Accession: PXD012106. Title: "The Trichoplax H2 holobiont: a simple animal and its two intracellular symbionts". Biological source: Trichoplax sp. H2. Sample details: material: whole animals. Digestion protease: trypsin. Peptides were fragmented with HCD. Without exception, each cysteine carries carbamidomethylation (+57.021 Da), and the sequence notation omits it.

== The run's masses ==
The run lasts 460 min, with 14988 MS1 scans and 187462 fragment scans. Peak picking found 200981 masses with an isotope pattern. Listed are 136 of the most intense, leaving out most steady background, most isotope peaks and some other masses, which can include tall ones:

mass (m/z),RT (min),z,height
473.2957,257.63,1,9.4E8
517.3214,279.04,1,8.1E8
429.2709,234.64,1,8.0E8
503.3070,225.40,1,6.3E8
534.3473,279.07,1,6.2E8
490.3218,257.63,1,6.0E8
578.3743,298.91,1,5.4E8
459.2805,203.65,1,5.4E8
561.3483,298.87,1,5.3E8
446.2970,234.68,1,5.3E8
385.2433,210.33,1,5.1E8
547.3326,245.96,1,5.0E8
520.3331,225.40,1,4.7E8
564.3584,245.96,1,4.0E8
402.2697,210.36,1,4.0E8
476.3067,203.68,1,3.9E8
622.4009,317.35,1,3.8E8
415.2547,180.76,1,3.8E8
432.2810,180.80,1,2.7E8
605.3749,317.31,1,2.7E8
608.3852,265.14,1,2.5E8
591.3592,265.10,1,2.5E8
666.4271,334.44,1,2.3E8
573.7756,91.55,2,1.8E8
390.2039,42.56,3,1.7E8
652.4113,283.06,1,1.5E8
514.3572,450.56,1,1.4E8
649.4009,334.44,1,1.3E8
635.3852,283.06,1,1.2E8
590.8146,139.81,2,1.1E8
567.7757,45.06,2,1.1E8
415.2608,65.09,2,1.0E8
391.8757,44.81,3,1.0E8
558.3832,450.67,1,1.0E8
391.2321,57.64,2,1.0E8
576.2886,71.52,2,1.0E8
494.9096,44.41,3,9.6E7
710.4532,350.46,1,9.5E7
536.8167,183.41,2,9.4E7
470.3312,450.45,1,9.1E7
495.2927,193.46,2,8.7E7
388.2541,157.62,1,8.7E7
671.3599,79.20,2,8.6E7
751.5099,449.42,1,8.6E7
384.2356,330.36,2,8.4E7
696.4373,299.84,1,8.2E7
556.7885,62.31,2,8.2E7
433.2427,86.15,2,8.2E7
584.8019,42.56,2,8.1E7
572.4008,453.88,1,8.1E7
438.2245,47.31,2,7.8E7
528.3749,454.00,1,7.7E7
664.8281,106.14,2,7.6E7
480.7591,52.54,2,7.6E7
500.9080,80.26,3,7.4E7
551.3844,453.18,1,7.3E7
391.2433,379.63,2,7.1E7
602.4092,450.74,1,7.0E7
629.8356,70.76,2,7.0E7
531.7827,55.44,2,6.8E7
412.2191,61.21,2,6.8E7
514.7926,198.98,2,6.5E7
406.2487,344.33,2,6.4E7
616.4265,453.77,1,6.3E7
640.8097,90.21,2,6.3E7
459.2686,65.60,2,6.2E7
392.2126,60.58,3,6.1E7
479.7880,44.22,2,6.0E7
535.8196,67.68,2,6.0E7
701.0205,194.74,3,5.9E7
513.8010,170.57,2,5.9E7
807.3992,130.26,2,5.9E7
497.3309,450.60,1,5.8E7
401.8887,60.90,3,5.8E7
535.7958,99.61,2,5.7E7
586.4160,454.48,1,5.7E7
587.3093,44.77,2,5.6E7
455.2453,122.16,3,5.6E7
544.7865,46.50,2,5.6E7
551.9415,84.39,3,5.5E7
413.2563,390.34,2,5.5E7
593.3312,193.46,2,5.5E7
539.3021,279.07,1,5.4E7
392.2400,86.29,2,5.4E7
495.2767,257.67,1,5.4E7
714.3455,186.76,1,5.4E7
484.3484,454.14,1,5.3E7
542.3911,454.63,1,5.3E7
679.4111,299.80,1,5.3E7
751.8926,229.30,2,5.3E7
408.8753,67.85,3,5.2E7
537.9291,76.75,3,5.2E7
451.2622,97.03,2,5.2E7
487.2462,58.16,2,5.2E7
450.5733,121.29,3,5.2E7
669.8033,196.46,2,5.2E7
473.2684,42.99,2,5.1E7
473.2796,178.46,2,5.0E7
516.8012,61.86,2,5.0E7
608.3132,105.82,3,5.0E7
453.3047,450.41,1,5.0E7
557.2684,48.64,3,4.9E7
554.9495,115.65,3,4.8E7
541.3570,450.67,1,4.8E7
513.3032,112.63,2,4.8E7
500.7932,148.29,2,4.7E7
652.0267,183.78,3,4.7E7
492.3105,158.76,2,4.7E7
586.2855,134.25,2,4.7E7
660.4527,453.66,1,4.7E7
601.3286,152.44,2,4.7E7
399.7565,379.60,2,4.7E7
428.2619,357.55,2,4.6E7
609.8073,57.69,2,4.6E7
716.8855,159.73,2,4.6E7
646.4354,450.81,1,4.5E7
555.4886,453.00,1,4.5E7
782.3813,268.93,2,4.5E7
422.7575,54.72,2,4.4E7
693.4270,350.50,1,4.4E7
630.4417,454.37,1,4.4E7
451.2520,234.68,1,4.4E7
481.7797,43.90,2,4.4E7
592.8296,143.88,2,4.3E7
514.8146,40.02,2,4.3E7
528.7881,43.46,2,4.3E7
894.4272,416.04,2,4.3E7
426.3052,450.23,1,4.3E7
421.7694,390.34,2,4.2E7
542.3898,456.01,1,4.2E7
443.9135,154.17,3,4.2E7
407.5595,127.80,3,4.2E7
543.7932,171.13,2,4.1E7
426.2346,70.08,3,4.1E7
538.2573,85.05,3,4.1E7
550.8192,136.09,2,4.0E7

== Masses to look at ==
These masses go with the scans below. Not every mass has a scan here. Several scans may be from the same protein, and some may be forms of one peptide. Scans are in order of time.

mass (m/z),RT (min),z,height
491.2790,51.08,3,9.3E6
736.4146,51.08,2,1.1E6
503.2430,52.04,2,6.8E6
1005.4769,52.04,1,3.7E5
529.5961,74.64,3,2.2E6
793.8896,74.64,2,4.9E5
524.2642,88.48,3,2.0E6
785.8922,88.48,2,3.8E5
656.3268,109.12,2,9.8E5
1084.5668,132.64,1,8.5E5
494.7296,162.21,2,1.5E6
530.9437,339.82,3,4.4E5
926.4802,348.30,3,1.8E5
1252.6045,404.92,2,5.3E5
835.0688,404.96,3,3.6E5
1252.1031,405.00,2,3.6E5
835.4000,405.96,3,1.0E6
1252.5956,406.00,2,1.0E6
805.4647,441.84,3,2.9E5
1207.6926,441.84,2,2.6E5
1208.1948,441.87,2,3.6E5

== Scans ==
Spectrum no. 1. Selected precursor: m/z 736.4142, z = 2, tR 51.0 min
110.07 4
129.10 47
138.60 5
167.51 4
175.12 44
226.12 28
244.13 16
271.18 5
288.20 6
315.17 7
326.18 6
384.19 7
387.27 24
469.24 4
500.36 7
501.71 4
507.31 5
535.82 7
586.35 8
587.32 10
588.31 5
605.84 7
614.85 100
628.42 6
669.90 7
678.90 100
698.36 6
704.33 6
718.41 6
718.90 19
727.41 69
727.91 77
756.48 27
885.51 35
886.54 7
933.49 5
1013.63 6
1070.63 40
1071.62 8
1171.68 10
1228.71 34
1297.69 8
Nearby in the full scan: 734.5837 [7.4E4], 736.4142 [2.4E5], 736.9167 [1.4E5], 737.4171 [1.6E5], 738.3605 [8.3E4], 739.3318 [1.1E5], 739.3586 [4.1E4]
Identified fragments: 175.12 is y1 | 288.20 is y2 | 387.27 is y3 | 500.36 is y4 | 628.42 is y5 | 756.48 is y6 | 885.51 is y7 | 1013.63 is y8 | 507.31 is y8^2+ | 1070.63 is y9 | 535.82 is y9^2+ | 1171.68 is y10 | 586.35 is y10^2+ | 1228.71 is y11 | 614.85 is y11^2+ | 678.90 is y12^2+ | 244.13 is b2 | 587.32 is b6 | 1297.69 is b12 | 271.18 is y2-NH3 | 605.84 is y11-H2O^2+ | 669.90 is y12-H2O^2+ | 226.12 is b2-H2O | 384.19 is b4-H2O | 698.36 is b7-H2O | 727.41 is parent-H2O^2+ | 727.91 is parent-NH3^2+ | 315.17 is internal GKE
Best match: DKGTGKEQQIVIR (firm)

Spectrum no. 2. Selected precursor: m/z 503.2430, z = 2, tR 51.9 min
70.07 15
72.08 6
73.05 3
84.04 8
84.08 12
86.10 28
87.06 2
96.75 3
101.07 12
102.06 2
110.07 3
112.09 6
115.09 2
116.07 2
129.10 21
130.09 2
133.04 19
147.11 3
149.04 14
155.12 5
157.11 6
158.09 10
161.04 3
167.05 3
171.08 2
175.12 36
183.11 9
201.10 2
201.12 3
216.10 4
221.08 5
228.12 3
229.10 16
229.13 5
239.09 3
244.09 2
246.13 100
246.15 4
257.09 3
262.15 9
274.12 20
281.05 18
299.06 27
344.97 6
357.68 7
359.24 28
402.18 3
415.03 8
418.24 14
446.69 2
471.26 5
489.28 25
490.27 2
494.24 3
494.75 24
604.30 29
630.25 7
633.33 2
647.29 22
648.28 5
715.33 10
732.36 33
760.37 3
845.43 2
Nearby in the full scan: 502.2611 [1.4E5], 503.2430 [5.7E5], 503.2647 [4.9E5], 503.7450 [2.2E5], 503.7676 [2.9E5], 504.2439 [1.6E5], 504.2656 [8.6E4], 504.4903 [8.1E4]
Identified fragments: 175.12 is y1 | 262.15 is y2 | 418.24 is y4 | 489.28 is y5 | 604.30 is y6 | 732.36 is y7 | 274.12 is b2 | 402.18 is b3 | 157.11 is y1-H2O | 158.09 is y1-NH3 | 471.26 is y5-H2O | 715.33 is y7-NH3 | 357.68 is y7-H2O^2+ | 133.04 is a1 | 246.13 is a2 | 494.24 is parent-H2O^2+ | 216.10 is internal QD-CO | 244.09 is internal QD | 72.08 is Imm-V | 84.04 is Imm-Q-NH3 | 86.10 is Imm-L/I | 101.07 is Imm-Q | 112.09 is Imm-R-NH3
Best match: CLQDAGVSR (firm)

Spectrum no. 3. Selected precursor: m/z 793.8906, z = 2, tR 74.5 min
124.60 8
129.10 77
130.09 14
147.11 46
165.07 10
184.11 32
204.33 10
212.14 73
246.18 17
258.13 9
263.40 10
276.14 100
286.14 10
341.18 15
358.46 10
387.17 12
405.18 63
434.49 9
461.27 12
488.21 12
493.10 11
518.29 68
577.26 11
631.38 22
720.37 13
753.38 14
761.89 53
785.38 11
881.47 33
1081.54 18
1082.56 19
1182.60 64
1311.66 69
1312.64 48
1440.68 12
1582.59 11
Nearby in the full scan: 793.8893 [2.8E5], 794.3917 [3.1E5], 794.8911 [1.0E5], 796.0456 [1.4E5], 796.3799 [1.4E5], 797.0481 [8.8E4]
Identified fragments: 147.11 is y1 | 246.18 is y2 | 461.27 is y4 | 518.29 is y5 | 631.38 is y6 | 881.47 is y8 | 1081.54 is y10 | 1182.60 is y11 | 1311.66 is y12 | 720.37 is y13^2+ | 276.14 is b2 | 405.18 is b3 | 577.26 is b5 | 1440.68 is b13 | 129.10 is y1-H2O | 130.09 is y1-NH3 | 212.14 is b2-CH4SO | 258.13 is b2-H2O | 341.18 is b3-CH4SO | 387.17 is b3-H2O | 488.21 is b4-H2O | 761.89 is parent-CH4SO^2+ | 785.38 is parent-NH3^2+
Best match: M[Oxidation]KETAESYIGSQVK (firm)

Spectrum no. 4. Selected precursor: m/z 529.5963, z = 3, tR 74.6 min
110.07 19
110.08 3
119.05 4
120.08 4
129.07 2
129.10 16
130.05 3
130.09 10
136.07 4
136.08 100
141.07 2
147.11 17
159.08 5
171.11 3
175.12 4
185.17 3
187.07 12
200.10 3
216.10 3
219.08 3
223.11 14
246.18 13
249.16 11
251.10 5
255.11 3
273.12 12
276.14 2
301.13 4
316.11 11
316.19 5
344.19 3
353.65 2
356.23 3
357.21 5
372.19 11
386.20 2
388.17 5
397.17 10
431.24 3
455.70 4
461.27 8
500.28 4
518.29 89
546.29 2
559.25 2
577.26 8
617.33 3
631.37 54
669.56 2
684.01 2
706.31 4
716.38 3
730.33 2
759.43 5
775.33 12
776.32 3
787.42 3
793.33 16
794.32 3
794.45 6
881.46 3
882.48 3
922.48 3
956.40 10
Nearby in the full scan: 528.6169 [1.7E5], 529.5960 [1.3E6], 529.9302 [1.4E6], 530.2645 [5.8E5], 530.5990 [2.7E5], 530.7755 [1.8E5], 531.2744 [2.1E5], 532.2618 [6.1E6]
The same neutral mass as scan 3, in a different charge state and at about the same time. Recurring here: scan 3's b2, b5, y1, y2, y4, y5, y6 and y8.
Identified fragments: 147.11 is y1 | 246.18 is y2 | 461.27 is y4 | 518.29 is y5 | 631.37 is y6 | 316.19 is y6^2+ | 881.46 is y8 | 276.14 is b2 | 577.26 is b5 | 706.31 is b6 | 353.65 is b6^2+ | 793.33 is b7 | 397.17 is b7^2+ | 956.40 is b8 | 129.10 is y1-H2O | 130.09 is y1-NH3 | 356.23 is y3-H2O | 357.21 is y3-NH3 | 500.28 is y5-H2O | 559.25 is b5-H2O | 775.33 is b7-H2O | 388.17 is b7-H2O^2+ | 171.11 is internal IG | 216.10 is internal SQ | 223.11 is internal SY-CO | 251.10 is internal SY | 255.11 is internal GSQ-H2O | 273.12 is internal GSQ | 372.19 is internal GSQV | 386.20 is internal IGSQ | 136.08 is Imm-Y
Best match: M[Oxidation]KETAESYIGSQVK (firm)

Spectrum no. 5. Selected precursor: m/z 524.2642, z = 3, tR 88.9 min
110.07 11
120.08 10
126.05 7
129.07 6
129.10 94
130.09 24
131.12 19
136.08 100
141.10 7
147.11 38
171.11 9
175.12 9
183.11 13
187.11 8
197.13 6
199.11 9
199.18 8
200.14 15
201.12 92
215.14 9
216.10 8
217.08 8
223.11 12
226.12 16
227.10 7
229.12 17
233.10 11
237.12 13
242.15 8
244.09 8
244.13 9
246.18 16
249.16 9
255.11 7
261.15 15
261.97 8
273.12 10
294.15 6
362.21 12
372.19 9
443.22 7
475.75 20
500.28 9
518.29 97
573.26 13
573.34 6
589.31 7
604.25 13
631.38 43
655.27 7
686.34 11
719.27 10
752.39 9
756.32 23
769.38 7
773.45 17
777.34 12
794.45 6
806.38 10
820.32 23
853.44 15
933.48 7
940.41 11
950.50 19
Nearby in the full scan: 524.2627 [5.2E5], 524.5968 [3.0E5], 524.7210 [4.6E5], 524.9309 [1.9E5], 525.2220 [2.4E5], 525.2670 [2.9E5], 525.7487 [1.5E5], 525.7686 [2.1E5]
Relative to scan 3, the neutral mass is about 16.00 Da lighter. Recurring here: that scan's y1, y2, y5 and y6.
Identified fragments: 147.11 is y1 | 246.18 is y2 | 518.29 is y5 | 631.38 is y6 | 794.45 is y7 | 777.34 is b7 | 940.41 is b8 | 129.10 is y1-H2O | 130.09 is y1-NH3 | 500.28 is y5-H2O | 255.11 is internal GSQ-H2O | 273.12 is internal GSQ | 372.19 is internal GSQV | 136.08 is Imm-Y
Best match: MKETAESYIGSQVK (good)

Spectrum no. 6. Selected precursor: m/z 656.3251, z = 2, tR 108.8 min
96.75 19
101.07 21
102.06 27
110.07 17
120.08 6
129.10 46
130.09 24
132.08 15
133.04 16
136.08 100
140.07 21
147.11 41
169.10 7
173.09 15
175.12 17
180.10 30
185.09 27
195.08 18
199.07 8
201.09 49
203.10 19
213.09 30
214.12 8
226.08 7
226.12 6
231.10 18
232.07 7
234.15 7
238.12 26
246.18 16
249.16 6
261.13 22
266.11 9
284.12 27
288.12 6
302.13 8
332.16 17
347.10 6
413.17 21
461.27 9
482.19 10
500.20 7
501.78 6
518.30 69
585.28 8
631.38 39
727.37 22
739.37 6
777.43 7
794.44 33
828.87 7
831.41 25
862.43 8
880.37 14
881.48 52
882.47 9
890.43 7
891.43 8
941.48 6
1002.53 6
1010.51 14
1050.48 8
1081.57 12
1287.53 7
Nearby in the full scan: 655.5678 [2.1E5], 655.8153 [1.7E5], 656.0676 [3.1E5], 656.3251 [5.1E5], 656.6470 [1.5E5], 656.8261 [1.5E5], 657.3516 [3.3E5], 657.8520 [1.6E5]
Compared with scan 5, this peptide measures about 259.14 Da lighter. Shared peaks include that scan's y1, y2, y5, y6 and y7.
Identified fragments: 147.11 is y1 | 246.18 is y2 | 461.27 is y4 | 518.30 is y5 | 631.38 is y6 | 794.44 is y7 | 881.48 is y8 | 1010.51 is y9 | 1081.57 is y10 | 231.10 is b2 | 302.13 is b3 | 129.10 is y1-H2O | 130.09 is y1-NH3 | 213.09 is b2-H2O | 284.12 is b3-H2O | 413.17 is b4-H2O | 500.20 is b5-H2O | 102.06 is a1 | 203.10 is a2 | 173.09 is internal TA | 201.09 is internal AE | 288.12 is internal AES | 101.07 is Imm-Q | 136.08 is Imm-Y
Best match: ETAESYIGSQVK (firm)

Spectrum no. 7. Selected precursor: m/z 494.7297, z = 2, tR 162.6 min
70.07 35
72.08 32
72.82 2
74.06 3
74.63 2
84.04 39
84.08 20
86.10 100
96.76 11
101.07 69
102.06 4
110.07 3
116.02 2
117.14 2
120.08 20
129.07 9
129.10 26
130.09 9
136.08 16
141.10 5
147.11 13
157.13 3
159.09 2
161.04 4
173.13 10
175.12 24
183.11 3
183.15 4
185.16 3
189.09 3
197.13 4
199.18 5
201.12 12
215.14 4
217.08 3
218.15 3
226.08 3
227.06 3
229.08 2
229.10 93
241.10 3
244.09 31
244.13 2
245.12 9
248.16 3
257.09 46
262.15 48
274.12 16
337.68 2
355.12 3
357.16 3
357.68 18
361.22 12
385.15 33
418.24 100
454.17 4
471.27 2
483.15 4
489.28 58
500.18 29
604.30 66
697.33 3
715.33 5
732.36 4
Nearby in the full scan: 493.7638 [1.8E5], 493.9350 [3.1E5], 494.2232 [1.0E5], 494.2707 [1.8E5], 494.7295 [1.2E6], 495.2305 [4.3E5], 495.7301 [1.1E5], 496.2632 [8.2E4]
Compared with scan 2, this peptide measures about 17.03 Da lighter. Shared peaks include scan 2's b2, y1, y2, y4, y5 and y6. Moved by the same mass: that scan's b3 to 385.15, y7 to 715.33.
Identified fragments: 175.12 is y1 | 262.15 is y2 | 361.22 is y3 | 418.24 is y4 | 489.28 is y5 | 604.30 is y6 | 715.33 is y7 | 274.12 is b2 | 385.15 is b3 | 500.18 is b4 | 245.12 is y2-NH3 | 471.27 is y5-H2O | 697.33 is y7-H2O | 483.15 is b4-NH3 | 357.16 is a3 | 101.07 is internal AG-CO | 129.07 is internal AG | 227.06 is internal Q[Ammonia-loss]D | 244.09 is internal DAG | 355.12 is internal Q[Ammonia-loss]DAG | 72.08 is Imm-V | 86.10 is Imm-L/I
Best match: CLQ[Ammonia-loss]DAGVSR (fair)

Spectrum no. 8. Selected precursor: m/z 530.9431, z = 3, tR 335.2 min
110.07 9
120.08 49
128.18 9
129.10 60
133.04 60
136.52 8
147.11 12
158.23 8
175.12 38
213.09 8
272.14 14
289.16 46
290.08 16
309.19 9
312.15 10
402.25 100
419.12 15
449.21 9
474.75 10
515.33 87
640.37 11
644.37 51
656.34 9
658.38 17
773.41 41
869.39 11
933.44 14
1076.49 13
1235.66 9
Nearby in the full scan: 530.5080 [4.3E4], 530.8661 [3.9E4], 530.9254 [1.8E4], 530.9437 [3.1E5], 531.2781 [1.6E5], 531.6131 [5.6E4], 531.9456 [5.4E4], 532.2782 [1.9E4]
Identified fragments: 175.12 is y1 | 289.16 is y2 | 402.25 is y3 | 515.33 is y4 | 644.37 is y5 | 773.41 is y6 | 933.44 is y7 | 658.38 is b6 | 1076.49 is b9 | 272.14 is y2-NH3 | 640.37 is b6-H2O | 290.08 is internal CE | 419.12 is internal CEE | 133.04 is Imm-C(cam)
Best match: SKLESLCEELINR (good)

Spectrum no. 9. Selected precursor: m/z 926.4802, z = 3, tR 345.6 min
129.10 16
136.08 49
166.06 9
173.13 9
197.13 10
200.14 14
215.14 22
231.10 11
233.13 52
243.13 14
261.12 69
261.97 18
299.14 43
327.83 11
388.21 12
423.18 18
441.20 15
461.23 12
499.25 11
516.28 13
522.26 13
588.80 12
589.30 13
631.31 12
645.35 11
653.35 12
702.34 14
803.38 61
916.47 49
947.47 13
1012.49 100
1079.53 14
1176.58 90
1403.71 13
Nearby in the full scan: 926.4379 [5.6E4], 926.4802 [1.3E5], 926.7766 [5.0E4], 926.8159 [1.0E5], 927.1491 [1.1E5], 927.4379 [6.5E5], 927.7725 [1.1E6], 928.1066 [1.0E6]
Identified fragments: 388.21 is y4 | 516.28 is y5 | 631.31 is y6 | 702.34 is y7 | 803.38 is y8 | 916.47 is y9 | 1079.53 is y10 | 1176.58 is y11 | 588.80 is y11^2+ | 645.35 is y12^2+ | 1403.71 is y13 | 200.14 is b2 | 129.10 is y1-H2O | 499.25 is y5-NH3 | 215.14 is internal IT | 233.13 is internal PY-CO | 261.12 is internal PY | 136.08 is Imm-Y | 589.30 is y11^2+ iso1
Best match: AKTELSSSLQTDINLPYITADQSGPK (good)

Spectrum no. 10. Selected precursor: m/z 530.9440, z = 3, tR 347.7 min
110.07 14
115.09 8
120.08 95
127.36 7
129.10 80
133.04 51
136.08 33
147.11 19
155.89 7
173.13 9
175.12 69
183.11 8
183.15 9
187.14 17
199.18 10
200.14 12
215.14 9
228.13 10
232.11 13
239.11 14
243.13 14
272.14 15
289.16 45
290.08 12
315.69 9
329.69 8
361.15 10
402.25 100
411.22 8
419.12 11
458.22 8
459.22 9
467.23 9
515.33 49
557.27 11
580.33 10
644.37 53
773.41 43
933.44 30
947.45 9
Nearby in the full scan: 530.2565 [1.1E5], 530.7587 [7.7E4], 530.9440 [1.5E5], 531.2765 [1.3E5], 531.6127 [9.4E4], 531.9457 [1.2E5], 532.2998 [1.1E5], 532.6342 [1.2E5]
The same precursor as scan 8, but 12 min later. The peaks in common include scan 8's y1, y2, y3, y4, y5, y6 and y7.
Identified fragments: 175.12 is y1 | 289.16 is y2 | 402.25 is y3 | 515.33 is y4 | 644.37 is y5 | 773.41 is y6 | 933.44 is y7 | 467.23 is y7^2+ | 329.69 is b6^2+ | 947.45 is b8 | 272.14 is y2-NH3 | 458.22 is y7-H2O^2+ | 200.14 is internal IN-CO | 215.14 is internal LE-CO | 228.13 is internal IN | 243.13 is internal LE | 290.08 is internal CE | 361.15 is internal SLC | 133.04 is Imm-C(cam)
Best match: SKLESLCEELINR (good)

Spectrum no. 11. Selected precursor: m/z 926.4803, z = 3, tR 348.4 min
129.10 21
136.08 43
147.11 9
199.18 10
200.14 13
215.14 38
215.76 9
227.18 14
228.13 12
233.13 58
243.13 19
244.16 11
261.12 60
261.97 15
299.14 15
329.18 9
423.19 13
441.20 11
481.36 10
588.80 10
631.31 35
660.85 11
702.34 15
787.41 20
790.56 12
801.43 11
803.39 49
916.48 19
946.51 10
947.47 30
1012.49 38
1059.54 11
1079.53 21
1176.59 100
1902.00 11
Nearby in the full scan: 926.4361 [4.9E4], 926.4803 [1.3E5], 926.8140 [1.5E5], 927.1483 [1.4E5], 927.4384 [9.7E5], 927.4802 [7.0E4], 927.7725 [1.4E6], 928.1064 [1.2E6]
Same precursor as scan 9, but 3 min later. The peaks in common include that scan's b2, y6, y7, y8, y9, y10, y11 and y11^2+.
Identified fragments: 147.11 is y1 | 244.16 is y2 | 631.31 is y6 | 702.34 is y7 | 803.39 is y8 | 916.48 is y9 | 1079.53 is y10 | 1176.59 is y11 | 588.80 is y11^2+ | 200.14 is b2 | 801.43 is b15^2+ | 129.10 is y1-H2O | 215.14 is internal IT | 228.13 is internal IN | 233.13 is internal PY-CO | 243.13 is internal EL | 261.12 is internal PY | 329.18 is internal SLQ | 136.08 is Imm-Y
Best match: AKTELSSSLQTDINLPYITADQSGPK (good)

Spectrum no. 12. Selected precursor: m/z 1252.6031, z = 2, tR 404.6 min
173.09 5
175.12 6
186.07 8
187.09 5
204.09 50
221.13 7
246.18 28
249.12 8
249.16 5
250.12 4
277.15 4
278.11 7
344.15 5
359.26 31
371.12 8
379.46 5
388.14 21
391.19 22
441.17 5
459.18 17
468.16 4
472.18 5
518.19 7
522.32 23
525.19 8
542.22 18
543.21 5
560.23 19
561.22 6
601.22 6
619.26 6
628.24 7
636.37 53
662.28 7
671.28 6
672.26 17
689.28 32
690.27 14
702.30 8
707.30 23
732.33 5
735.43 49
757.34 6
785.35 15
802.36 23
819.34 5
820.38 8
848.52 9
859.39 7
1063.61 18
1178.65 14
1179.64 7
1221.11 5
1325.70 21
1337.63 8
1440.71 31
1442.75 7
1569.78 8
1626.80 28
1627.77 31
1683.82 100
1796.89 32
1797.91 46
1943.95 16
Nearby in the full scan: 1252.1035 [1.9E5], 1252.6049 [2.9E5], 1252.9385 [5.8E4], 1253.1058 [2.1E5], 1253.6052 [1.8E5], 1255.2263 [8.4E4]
Identified fragments: 246.18 is y2 | 359.26 is y3 | 522.32 is y4 | 636.37 is y5 | 735.43 is y6 | 848.52 is y7 | 1063.61 is y9 | 1178.65 is y10 | 1325.70 is y11 | 1440.71 is y12 | 1569.78 is y13 | 1626.80 is y14 | 1683.82 is y15 | 1796.89 is y16 | 1943.95 is y17 | 173.09 is b2 | 344.15 is b4 | 459.18 is b5 | 560.23 is b6 | 707.30 is b7 | 820.38 is b8 | 441.17 is b5-H2O | 542.22 is b6-H2O | 543.21 is b6-NH3 | 689.28 is b7-H2O | 690.27 is b7-NH3 | 802.36 is b8-H2O | 859.39 is b9-H2O | 221.13 is internal TF-CO | 249.12 is internal TF | 249.16 is internal YL-CO | 250.12 is internal NY-CO | 277.15 is internal YL | 278.11 is internal NY | 388.14 is internal TNGD | 391.19 is internal NYL
Best match: ATNGDTFLGGEDFDNTIVNYLVK isolated at M+1 (firm)

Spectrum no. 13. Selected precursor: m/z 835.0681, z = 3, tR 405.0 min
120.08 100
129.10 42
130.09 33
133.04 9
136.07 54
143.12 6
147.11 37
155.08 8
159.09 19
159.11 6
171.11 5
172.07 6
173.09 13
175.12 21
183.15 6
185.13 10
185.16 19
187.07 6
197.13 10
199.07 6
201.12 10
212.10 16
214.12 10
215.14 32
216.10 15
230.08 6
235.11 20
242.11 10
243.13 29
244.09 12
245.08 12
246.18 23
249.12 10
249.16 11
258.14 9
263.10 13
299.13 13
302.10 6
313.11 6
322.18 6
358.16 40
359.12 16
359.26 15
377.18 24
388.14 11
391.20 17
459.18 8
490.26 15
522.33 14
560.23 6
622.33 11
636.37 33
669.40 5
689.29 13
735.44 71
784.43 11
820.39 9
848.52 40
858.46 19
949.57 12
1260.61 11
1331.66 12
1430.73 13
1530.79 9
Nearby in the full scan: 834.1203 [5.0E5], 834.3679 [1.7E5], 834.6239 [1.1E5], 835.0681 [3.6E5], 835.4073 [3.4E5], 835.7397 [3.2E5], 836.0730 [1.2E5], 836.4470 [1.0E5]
Identified fragments: 147.11 is y1 | 246.18 is y2 | 359.26 is y3 | 522.33 is y4 | 636.37 is y5 | 735.44 is y6 | 848.52 is y7 | 949.57 is y8 | 173.09 is b2 | 459.18 is b5 | 560.23 is b6 | 129.10 is y1-H2O | 130.09 is y1-NH3 | 155.08 is b2-H2O | 689.29 is b7-H2O | 143.12 is internal LG-CO | 171.11 is internal LG | 172.07 is internal NG | 187.07 is internal GE | 197.13 is internal TI-H2O | 214.12 is internal VN | 215.14 is internal TI | 216.10 is internal TN | 230.08 is internal DN | 235.11 is internal DF-CO | 244.09 is internal GGE | 245.08 is internal ED | 249.12 is internal TF | 263.10 is internal DF | 302.10 is internal GED | 359.12 is internal GGED | 377.18 is internal VNY | 388.14 is internal TNGD | 391.20 is internal NYL | 490.26 is internal IVNY | 120.08 is Imm-F | 136.07 is Imm-Y
Best match: ATNGDTFLGGEDFDNTIVNYLVK (firm)

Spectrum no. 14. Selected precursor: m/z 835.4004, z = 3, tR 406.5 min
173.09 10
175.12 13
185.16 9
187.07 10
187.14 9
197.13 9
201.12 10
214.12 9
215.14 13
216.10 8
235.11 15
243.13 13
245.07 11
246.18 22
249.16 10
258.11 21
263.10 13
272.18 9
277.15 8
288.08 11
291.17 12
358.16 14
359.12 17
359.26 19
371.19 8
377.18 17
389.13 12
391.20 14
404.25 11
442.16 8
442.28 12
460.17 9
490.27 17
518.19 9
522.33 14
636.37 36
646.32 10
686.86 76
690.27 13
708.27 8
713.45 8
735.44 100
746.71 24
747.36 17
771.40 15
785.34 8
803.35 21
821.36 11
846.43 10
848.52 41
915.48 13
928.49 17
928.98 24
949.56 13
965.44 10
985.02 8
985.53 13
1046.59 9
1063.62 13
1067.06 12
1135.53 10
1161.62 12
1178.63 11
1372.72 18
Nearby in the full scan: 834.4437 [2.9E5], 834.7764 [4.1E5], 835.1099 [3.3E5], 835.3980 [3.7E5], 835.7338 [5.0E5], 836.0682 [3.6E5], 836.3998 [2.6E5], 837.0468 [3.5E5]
Against scan 13, this peptide measures about 1.00 Da heavier. The peaks in common include that scan's b2, y2, y3, y4, y5, y6, y7 and y8. Moved by the same mass: that scan's b5 to 460.17.
Identified fragments: 246.18 is y2 | 359.26 is y3 | 522.33 is y4 | 636.37 is y5 | 735.44 is y6 | 848.52 is y7 | 949.56 is y8 | 1063.62 is y9 | 1178.63 is y10 | 173.09 is b2 | 460.17 is b5 | 708.27 is b7 | 821.36 is b8 | 1046.59 is y9-NH3 | 1161.62 is y10-NH3 | 442.16 is b5-H2O | 690.27 is b7-H2O | 803.35 is b8-H2O | 288.08 is internal N[Deamidated]GD | 359.12 is internal GGED | 377.18 is internal VNY | 389.13 is internal TN[Deamidated]GD | 391.20 is internal NYL
Best match: ATN[Deamidated]GDTFLGGEDFDNTIVNYLVK (good)

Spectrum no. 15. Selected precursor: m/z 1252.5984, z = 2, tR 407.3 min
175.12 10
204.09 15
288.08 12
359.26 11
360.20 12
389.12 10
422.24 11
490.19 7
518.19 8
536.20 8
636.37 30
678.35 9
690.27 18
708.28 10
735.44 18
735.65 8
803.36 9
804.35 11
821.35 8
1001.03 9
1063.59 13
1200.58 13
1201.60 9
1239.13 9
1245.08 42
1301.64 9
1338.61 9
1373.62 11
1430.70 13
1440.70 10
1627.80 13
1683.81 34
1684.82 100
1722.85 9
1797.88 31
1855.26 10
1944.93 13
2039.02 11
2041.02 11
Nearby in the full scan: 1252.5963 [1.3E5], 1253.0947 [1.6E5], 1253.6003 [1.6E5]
The same neutral mass as scan 14, at another charge. Shared peaks include that scan's b7, b8, y3, y5 and y6.
Identified fragments: 359.26 is y3 | 636.37 is y5 | 735.44 is y6 | 1683.81 is y15 | 708.28 is b7 | 821.35 is b8 | 690.27 is b7-H2O | 288.08 is internal N[Deamidated]GD
Best match: ATN[Deamidated]GDTFLGGEDFDNTIVNYLVK (tentative)

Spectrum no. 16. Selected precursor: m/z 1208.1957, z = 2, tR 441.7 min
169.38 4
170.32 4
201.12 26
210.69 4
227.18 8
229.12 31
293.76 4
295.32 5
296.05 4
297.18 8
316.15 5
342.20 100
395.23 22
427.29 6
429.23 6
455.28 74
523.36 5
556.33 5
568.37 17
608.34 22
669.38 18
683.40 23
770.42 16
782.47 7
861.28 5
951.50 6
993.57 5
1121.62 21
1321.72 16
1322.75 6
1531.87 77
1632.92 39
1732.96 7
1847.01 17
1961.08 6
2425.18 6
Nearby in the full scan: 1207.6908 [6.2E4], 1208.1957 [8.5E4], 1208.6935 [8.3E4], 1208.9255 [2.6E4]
Identified fragments: 395.23 is y3 | 608.34 is y6 | 951.50 is y9 | 1121.62 is y11 | 1321.72 is y13 | 1531.87 is y15 | 1632.92 is y16 | 1847.01 is y18 | 229.12 is b2 | 342.20 is b3 | 455.28 is b4 | 568.37 is b5 | 683.40 is b6 | 782.47 is b7 | 201.12 is a2 | 427.29 is a4 | 227.18 is internal IL | 316.15 is internal DVT | 429.23 is internal LDVT
Best match: DILLLDVTPLSLGIETLGGVFTK isolated at M+1 (firm)

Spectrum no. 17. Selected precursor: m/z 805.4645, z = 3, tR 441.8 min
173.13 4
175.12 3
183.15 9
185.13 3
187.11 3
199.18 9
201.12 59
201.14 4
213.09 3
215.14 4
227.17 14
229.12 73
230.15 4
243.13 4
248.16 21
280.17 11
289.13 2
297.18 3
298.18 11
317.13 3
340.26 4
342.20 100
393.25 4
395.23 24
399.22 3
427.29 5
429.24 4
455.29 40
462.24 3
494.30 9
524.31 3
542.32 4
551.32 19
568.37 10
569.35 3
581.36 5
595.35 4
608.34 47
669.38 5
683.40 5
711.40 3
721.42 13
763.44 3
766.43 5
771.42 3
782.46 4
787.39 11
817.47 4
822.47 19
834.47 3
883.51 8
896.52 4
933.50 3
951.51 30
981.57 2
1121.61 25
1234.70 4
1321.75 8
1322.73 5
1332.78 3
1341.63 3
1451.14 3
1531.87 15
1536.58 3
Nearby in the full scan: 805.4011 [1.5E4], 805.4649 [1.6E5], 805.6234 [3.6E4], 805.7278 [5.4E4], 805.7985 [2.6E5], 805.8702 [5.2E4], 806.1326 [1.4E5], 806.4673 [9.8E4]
Identified fragments: 248.16 is y2 | 395.23 is y3 | 494.30 is y4 | 551.32 is y5 | 608.34 is y6 | 721.42 is y7 | 822.47 is y8 | 951.51 is y9 | 1121.61 is y11 | 1234.70 is y12 | 1321.75 is y13 | 1531.87 is y15 | 766.43 is y15^2+ | 229.12 is b2 | 342.20 is b3 | 455.29 is b4 | 568.37 is b5 | 683.40 is b6 | 782.46 is b7 | 883.51 is b8 | 230.15 is y2-H2O | 933.50 is y9-H2O | 1332.78 is b13-H2O | 201.12 is a2 | 427.29 is a4 | 199.18 is internal IL-CO | 215.14 is internal TL | 227.17 is internal IL | 243.13 is internal IE | 280.17 is internal VTP-H2O | 298.18 is internal VTP | 340.26 is internal ILL | 399.22 is internal TPLS | 429.24 is internal LDVT | 581.36 is internal PLSLGI
Best match: DILLLDVTPLSLGIETLGGVFTK (firm)

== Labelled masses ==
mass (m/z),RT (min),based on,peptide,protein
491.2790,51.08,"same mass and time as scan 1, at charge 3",DKGTGKEQQIVIR,Uncharacterized protein (B3SBY2)
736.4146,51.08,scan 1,DKGTGKEQQIVIR,Uncharacterized protein (B3SBY2)
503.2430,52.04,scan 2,CLQDAGVSR,Uncharacterized protein (B3SBY2)
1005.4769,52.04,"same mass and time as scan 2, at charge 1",CLQDAGVSR,Uncharacterized protein (B3SBY2)
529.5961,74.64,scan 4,M[Oxidation]KETAESYIGSQVK,Uncharacterized protein (B3SBY2)
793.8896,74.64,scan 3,M[Oxidation]KETAESYIGSQVK,Uncharacterized protein (B3SBY2)
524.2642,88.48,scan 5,MKETAESYIGSQVK,Uncharacterized protein (B3SBY2)
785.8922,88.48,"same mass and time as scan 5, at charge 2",MKETAESYIGSQVK,Uncharacterized protein (B3SBY2)
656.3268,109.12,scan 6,ETAESYIGSQVK,Uncharacterized protein (B3SBY2)
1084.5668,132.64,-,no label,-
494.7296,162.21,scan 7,CLQ[Ammonia-loss]DAGVSR (uncertain),"Uncharacterized protein (B3SBY2), if the peptide is right"
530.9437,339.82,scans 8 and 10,SKLESLCEELINR,Uncharacterized protein (B3SBY2)
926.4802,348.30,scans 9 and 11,AKTELSSSLQTDINLPYITADQSGPK,Uncharacterized protein (B3SBY2)
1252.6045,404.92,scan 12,ATNGDTFLGGEDFDNTIVNYLVK isolated at M+1,Uncharacterized protein (B3SBY2)
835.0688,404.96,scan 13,ATNGDTFLGGEDFDNTIVNYLVK,Uncharacterized protein (B3SBY2)
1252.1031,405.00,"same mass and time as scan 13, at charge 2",ATNGDTFLGGEDFDNTIVNYLVK,Uncharacterized protein (B3SBY2)
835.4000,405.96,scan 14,ATN[Deamidated]GDTFLGGEDFDNTIVNYLVK,Uncharacterized protein (B3SBY2)
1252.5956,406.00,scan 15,ATN[Deamidated]GDTFLGGEDFDNTIVNYLVK (uncertain),"Uncharacterized protein (B3SBY2), if the peptide is right"
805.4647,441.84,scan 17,DILLLDVTPLSLGIETLGGVFTK,Uncharacterized protein (B3SBY2)
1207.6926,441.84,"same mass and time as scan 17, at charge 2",DILLLDVTPLSLGIETLGGVFTK,Uncharacterized protein (B3SBY2)
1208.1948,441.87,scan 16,DILLLDVTPLSLGIETLGGVFTK isolated at M+1,Uncharacterized protein (B3SBY2)

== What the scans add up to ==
- Scans 1, 2, 3, 4, 5, 6, 8, 9, 10, 11, 12, 13, 14, 16 and 17: 8 peptides of Uncharacterized protein (TRIADDRAFT_64372, B3SBY2, Trichoplax adhaerens). These scans cover residues 132-145, 224-246, 273-298, 307-319, 327-335, 362-384 and 464-476 of its 603 residues. Scans 7 and 15 may belong here too.